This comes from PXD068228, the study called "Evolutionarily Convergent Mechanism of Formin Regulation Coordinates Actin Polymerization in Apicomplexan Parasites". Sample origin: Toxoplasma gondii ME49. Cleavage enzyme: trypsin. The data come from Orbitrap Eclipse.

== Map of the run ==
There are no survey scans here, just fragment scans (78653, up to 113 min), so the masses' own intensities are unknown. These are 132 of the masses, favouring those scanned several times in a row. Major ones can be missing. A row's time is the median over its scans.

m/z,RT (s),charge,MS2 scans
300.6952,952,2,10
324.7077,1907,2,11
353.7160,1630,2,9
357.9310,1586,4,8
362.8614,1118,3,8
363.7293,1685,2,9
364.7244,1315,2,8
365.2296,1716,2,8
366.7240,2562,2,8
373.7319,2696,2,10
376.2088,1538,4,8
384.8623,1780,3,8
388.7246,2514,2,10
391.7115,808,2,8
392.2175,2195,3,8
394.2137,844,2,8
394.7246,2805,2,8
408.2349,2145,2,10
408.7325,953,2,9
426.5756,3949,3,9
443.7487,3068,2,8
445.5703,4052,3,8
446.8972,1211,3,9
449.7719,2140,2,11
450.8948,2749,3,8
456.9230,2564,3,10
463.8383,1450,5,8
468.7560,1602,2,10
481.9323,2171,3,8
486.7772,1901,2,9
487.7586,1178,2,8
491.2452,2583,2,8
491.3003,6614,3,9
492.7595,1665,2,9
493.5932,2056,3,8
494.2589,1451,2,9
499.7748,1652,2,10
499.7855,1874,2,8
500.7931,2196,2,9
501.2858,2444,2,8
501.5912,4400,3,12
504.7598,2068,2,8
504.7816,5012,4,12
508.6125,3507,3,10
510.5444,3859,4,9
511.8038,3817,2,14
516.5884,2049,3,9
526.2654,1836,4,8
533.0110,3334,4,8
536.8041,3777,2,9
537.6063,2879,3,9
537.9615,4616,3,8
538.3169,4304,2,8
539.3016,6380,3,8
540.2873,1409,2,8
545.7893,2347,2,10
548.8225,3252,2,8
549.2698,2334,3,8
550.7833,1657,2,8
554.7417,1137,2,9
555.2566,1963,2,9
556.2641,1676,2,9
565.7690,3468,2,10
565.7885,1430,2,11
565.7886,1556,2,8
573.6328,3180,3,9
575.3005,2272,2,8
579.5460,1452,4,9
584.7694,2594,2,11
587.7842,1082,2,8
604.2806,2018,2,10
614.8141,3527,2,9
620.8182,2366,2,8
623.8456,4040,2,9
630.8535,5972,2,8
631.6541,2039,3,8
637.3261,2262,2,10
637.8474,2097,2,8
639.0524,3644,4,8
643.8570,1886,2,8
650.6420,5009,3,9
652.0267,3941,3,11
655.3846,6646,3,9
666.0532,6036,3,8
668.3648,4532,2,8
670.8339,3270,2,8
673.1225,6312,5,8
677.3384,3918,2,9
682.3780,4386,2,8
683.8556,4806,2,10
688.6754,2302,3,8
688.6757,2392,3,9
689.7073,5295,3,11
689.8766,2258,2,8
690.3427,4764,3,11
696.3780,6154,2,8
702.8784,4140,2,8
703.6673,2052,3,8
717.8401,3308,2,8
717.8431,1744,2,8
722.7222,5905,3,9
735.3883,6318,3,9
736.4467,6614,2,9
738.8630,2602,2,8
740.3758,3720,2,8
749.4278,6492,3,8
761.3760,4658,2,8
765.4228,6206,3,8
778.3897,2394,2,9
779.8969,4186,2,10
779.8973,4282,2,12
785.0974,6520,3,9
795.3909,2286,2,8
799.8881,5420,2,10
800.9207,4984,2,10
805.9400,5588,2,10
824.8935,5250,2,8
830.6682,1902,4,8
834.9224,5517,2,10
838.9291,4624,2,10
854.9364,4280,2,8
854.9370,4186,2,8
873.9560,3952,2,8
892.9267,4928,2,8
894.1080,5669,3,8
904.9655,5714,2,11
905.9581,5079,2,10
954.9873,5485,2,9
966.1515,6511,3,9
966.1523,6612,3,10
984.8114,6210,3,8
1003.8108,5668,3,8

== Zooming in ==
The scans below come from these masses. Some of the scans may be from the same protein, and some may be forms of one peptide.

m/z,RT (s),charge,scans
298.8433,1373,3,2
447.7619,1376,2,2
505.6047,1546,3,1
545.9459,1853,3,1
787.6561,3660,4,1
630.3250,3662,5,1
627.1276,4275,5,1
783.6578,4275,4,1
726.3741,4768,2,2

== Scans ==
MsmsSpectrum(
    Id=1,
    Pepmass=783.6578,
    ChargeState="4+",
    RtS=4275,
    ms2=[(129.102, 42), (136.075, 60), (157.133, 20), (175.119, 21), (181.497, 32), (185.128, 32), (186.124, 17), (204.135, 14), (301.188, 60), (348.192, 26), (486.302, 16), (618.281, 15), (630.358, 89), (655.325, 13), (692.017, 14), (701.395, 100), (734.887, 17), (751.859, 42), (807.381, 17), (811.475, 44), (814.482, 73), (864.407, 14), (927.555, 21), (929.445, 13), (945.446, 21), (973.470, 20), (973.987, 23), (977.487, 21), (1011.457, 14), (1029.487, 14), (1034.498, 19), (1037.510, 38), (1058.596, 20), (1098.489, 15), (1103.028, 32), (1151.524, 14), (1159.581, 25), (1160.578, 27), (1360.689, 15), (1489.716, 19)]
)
Suggested sequence: LAYLDAQKEQEAEKAEQQMLLAGSGKPGK
ID confidence: high, 99%
Fragment assignments: 701.40 -> y8, 630.36 -> y7, 814.48 -> y9, 301.19 -> y3, 136.08 -> Y immonium, 129.10 -> y1-H2O, 1037.51 -> b18(2+), 1103.03 -> b19(2+), 185.13 -> b2, 1160.58 -> b10, 348.19 -> b3, 1159.58 -> b20(2+), 927.56 -> y10, 157.13 -> a2, 973.47 -> b17(2+), 1058.60 -> y11, 1489.72 -> b13, 186.12 -> y2-H2O, 486.30 -> y5, 1360.69 -> b12, 204.14 -> y2, 692.02 -> b18(3+)

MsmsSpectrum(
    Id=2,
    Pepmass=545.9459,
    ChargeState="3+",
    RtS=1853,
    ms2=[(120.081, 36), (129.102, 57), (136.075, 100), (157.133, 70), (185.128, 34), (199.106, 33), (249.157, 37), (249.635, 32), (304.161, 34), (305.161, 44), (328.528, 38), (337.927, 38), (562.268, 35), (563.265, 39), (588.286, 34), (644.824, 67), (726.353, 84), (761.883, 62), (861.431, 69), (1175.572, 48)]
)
Suggested sequence: LAYLDAQKEQEAEK
ID confidence: fairly high, 90%
Fragment assignments: 136.08 -> Y immonium, 726.35 -> y12(2+), 157.13 -> a2, 861.43 -> y7, 644.82 -> y11(2+), 761.88 -> y13(2+), 129.10 -> y1-H2O, 1175.57 -> y10, 588.29 -> y10(2+), 185.13 -> b2

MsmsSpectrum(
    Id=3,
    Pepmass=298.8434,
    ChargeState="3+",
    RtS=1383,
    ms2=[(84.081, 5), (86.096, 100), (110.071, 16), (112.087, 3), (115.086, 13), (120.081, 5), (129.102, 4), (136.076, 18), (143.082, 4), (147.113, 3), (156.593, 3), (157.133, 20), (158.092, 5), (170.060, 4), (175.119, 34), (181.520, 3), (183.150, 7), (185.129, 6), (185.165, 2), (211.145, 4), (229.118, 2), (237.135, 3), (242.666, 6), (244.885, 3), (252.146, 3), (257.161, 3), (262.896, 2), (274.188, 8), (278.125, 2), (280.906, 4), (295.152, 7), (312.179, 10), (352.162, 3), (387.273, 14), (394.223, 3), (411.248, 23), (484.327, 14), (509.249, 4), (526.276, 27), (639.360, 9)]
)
Suggested sequence: LAALDVHR
ID confidence: high, 99%
Fragment assignments: 86.10 -> L/I immonium, 175.12 -> y1, 526.28 -> y4, 411.25 -> y3, 157.13 -> a2, 110.07 -> H immonium, 115.09 -> int AA-CO, 312.18 -> y2, 639.36 -> y5, 295.15 -> y2-NH3, 185.13 -> b2, 158.09 -> y1-NH3, 143.08 -> int AA, 509.25 -> y4-NH3, 156.59 -> y2(2+), 237.14 -> int VH, 112.09 -> R-NH3 immonium, 352.16 -> int DVH, 394.22 -> y3-NH3, 229.12 -> int LD

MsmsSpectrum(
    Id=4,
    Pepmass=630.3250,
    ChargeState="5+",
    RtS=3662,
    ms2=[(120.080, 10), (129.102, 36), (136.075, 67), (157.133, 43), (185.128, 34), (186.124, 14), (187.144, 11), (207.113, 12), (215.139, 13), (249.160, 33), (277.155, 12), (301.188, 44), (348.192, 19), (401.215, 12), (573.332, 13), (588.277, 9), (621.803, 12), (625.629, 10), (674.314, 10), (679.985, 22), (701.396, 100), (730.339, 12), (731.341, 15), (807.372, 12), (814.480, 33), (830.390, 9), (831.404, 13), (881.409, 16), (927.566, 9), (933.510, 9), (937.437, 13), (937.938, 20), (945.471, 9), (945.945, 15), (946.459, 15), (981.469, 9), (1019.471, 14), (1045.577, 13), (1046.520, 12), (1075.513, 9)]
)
Relative to scan 1, this peptide measures about 15.99 Da heavier. Shared peaks include scan 1's b2, b3, y3, y8, y9 and y10.
Suggested sequence: LAYLDAQKEQEAEKAEQQM[Oxidation]LLAGSGKPGK
ID confidence: fairly high, 90%
Fragment assignments: 701.40 -> y8, 136.08 -> Y immonium, 301.19 -> y3, 157.13 -> a2, 129.10 -> y1-H2O, 185.13 -> b2, 249.16 -> int YL-CO, 814.48 -> y9, 348.19 -> b3, 186.12 -> y2-H2O, 573.33 -> y6, 277.16 -> int YL, 927.57 -> y10

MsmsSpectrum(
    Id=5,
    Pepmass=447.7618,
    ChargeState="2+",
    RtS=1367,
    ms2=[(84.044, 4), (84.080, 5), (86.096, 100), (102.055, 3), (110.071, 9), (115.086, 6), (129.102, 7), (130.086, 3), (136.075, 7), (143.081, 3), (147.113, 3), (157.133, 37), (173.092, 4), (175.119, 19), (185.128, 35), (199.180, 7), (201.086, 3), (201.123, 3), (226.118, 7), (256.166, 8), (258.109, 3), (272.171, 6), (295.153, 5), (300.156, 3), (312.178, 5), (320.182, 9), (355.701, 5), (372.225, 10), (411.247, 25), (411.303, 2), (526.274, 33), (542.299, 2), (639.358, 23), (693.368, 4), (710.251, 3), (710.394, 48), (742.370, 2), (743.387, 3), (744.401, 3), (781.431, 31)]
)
The same neutral mass as scan 3, in a different charge state and at about the same time. Shared peaks include scan 3's b2, y1, y2, y3, y4 and y5.
Suggested sequence: LAALDVHR
ID confidence: high, 99%
Fragment assignments: 86.10 -> L/I immonium, 710.39 -> y6, 157.13 -> a2, 185.13 -> b2, 526.27 -> y4, 781.43 -> y7, 411.25 -> y3, 639.36 -> y5, 175.12 -> y1, 110.07 -> H immonium, 320.18 -> y5(2+), 256.17 -> b3, 115.09 -> int AA-CO, 355.70 -> y6(2+), 295.15 -> y2-NH3, 312.18 -> y2, 693.37 -> y6-NH3, 143.08 -> int AA, 300.16 -> int ALD

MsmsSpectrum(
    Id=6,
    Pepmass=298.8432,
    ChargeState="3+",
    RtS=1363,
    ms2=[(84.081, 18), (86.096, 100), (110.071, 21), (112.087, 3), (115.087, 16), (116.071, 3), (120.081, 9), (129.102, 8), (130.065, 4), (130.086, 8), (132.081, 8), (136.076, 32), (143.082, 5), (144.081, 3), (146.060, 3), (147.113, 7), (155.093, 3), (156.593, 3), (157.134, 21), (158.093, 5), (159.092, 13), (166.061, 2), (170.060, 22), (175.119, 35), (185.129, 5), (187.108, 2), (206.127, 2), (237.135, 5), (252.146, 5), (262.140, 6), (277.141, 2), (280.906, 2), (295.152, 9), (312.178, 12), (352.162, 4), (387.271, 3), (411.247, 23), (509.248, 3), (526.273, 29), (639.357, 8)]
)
Same precursor as scan 3 and at about the same time. Shared peaks include that scan's b2, y1, y2, y2(2+), y3, y4 and y5.
Suggested sequence: LAALDVHR
ID confidence: high, 99%
Fragment assignments: 86.10 -> L/I immonium, 175.12 -> y1, 526.27 -> y4, 411.25 -> y3, 157.13 -> a2, 110.07 -> H immonium, 115.09 -> int AA-CO, 312.18 -> y2, 295.15 -> y2-NH3, 639.36 -> y5, 143.08 -> int AA, 185.13 -> b2, 158.09 -> y1-NH3, 237.14 -> int VH, 352.16 -> int DVH, 509.25 -> y4-NH3, 156.59 -> y2(2+), 112.09 -> R-NH3 immonium, 206.13 -> y3(2+)

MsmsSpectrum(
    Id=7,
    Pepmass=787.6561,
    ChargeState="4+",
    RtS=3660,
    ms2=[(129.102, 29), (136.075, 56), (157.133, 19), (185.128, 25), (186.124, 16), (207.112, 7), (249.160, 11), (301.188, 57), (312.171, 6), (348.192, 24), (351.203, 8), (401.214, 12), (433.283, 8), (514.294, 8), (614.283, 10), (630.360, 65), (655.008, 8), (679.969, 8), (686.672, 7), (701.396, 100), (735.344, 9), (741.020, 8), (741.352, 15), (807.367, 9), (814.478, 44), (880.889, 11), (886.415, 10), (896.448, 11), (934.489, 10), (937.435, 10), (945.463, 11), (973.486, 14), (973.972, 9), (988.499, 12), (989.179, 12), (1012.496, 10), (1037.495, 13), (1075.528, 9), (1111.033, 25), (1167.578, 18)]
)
The same neutral mass as scan 4, in a different charge state and at about the same time. Shared peaks include scan 4's b2, b3, y3, y8 and y9.
Suggested sequence: LAYLDAQKEQEAEKAEQQM[Oxidation]LLAGSGKPGK
ID confidence: fairly high, 90%
Fragment assignments: 701.40 -> y8, 630.36 -> y7, 301.19 -> y3, 136.08 -> Y immonium, 814.48 -> y9, 129.10 -> y1-H2O, 1111.03 -> b19(2+), 185.13 -> b2, 348.19 -> b3, 157.13 -> a2, 1167.58 -> b20(2+), 186.12 -> y2-H2O, 741.35 -> b19(3+) isotope, 973.49 -> b17(2+), 1037.50 -> b18(2+), 988.50 -> y27(3+), 896.45 -> y25(3+), 741.02 -> b19(3+), 351.20 -> y8(2+)

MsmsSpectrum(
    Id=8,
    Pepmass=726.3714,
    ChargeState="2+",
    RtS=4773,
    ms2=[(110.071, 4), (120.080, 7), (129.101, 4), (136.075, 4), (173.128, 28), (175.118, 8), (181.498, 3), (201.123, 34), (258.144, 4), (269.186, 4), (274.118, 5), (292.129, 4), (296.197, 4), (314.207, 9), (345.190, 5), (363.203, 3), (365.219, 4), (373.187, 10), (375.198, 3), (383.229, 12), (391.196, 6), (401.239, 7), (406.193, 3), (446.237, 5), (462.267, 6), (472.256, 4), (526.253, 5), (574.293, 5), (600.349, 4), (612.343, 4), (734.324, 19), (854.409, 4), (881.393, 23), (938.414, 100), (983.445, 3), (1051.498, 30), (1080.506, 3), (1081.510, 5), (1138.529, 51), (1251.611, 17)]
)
Suggested sequence: SLLSLGFC[Carbamidomethyl]QAAER
ID confidence: high, 99%
Fragment assignments: 938.41 -> y8, 1138.53 -> y10, 201.12 -> b2, 1051.50 -> y9, 173.13 -> a2, 881.39 -> y7, 734.32 -> y6, 1251.61 -> y11, 383.23 -> b4-H2O, 314.21 -> b3, 175.12 -> y1, 120.08 -> F immonium, 401.24 -> b4, 574.29 -> y5, 526.25 -> y9(2+), 446.24 -> y4, 296.20 -> b3-H2O, 258.14 -> int SLG, 375.20 -> y3

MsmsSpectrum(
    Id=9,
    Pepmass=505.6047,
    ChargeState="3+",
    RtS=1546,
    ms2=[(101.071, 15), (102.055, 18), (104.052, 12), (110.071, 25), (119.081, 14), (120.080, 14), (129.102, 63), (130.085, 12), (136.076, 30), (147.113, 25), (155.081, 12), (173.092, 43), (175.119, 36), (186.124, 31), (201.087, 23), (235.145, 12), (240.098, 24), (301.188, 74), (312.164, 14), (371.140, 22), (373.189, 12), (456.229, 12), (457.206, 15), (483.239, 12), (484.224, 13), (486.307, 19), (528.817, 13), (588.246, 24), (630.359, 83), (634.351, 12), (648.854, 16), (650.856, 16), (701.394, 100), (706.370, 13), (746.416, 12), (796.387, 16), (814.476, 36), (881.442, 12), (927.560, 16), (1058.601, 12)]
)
Compared with scan 1, the neutral mass is about 1616.81 Da lighter. The peaks in common include scan 1's y3, y5, y7, y8, y9, y10 and y11.
Suggested sequence: AEQQMLLAGSGKPGK
ID confidence: high, 99%
Fragment assignments: 701.39 -> y8, 630.36 -> y7, 301.19 -> y3, 129.10 -> y1-H2O, 173.09 -> a2, 814.48 -> y9, 186.12 -> y2-H2O, 147.11 -> y1, 588.25 -> b5, 201.09 -> b2, 486.31 -> y5, 102.06 -> E immonium, 927.56 -> y10, 648.85 -> y13-H2O(2+), 457.21 -> b4, 101.07 -> Q immonium, 130.09 -> y1-NH3, 373.19 -> int QML, 155.08 -> int PG, 235.15 -> y5-NH3(2+), 1058.60 -> y11, 104.05 -> M immonium

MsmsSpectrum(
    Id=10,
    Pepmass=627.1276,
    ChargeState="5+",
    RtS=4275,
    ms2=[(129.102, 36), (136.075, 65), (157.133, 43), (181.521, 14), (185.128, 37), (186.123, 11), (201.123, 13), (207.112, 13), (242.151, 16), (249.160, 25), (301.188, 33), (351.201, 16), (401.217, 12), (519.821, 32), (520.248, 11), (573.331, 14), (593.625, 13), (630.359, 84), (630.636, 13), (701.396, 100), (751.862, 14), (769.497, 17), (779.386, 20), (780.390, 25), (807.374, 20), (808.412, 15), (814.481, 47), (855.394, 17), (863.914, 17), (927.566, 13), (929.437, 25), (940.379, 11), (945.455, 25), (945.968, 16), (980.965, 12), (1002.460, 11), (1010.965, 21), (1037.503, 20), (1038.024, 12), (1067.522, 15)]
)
Same neutral mass as scan 1, at another charge and at about the same time. Recurring here: that scan's b2, b18(2+), y3, y7, y8, y9 and y10.
Suggested sequence: LAYLDAQKEQEAEKAEQQMLLAGSGKPGK
ID confidence: fairly high, 90%
Fragment assignments: 701.40 -> y8, 630.36 -> y7, 136.08 -> Y immonium, 814.48 -> y9, 157.13 -> a2, 185.13 -> b2, 129.10 -> y1-H2O, 301.19 -> y3, 1037.50 -> b18(2+), 351.20 -> y8(2+), 242.15 -> int LAG, 573.33 -> y6, 927.57 -> y10, 186.12 -> y2-H2O

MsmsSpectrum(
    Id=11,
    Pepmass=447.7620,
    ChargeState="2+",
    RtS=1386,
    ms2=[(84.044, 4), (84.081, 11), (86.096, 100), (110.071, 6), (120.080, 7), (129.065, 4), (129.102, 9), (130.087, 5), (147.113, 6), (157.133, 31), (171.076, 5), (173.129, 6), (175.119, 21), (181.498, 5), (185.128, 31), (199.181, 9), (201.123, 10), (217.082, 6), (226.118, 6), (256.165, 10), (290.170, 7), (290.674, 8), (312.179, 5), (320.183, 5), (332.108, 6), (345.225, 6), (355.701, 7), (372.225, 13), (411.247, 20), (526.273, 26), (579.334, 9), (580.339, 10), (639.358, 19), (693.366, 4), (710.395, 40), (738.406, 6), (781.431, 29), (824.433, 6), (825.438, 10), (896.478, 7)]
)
The same precursor as scan 5 and at about the same time. The peaks in common include scan 5's y2, y3, y4, y5, y5(2+), y6, y6(2+) and y7.
Suggested sequence: LAALDVHR
ID confidence: high, 99%
Fragment assignments: 86.10 -> L/I immonium, 710.40 -> y6, 157.13 -> a2, 185.13 -> b2, 781.43 -> y7, 526.27 -> y4, 175.12 -> y1, 411.25 -> y3, 639.36 -> y5, 256.17 -> b3, 355.70 -> y6(2+), 110.07 -> H immonium, 312.18 -> y2, 320.18 -> y5(2+), 693.37 -> y6-NH3

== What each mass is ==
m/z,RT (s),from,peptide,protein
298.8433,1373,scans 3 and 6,LAALDVHR,DEAD/DEAH box helicase domain-containing protein (A0A125YTI6)
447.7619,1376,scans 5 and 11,LAALDVHR,DEAD/DEAH box helicase domain-containing protein (A0A125YTI6)
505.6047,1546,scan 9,AEQQMLLAGSGKPGK,DEAD/DEAH box helicase domain-containing protein (A0A125YTI6)
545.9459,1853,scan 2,LAYLDAQKEQEAEK,DEAD/DEAH box helicase domain-containing protein (A0A125YTI6)
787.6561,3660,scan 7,LAYLDAQKEQEAEKAEQQM[Oxidation]LLAGSGKPGK,DEAD/DEAH box helicase domain-containing protein (A0A125YTI6)
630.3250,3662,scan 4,LAYLDAQKEQEAEKAEQQM[Oxidation]LLAGSGKPGK,DEAD/DEAH box helicase domain-containing protein (A0A125YTI6)
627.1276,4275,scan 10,LAYLDAQKEQEAEKAEQQMLLAGSGKPGK,DEAD/DEAH box helicase domain-containing protein (A0A125YTI6)
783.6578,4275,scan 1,LAYLDAQKEQEAEKAEQQMLLAGSGKPGK,DEAD/DEAH box helicase domain-containing protein (A0A125YTI6)
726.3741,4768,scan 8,SLLSLGFC[Carbamidomethyl]QAAER,DEAD/DEAH box helicase domain-containing protein (A0A125YTI6)

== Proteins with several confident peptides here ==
- Scans 1, 2, 3, 4, 5, 6, 7, 8, 9, 10 and 11: 5 peptides of DEAD/DEAH box helicase domain-containing protein (TGME49_294350, A0A125YTI6). These scans cover residues 1219-1231, 1241-1269 and 1299-1306 of its 2434 residues.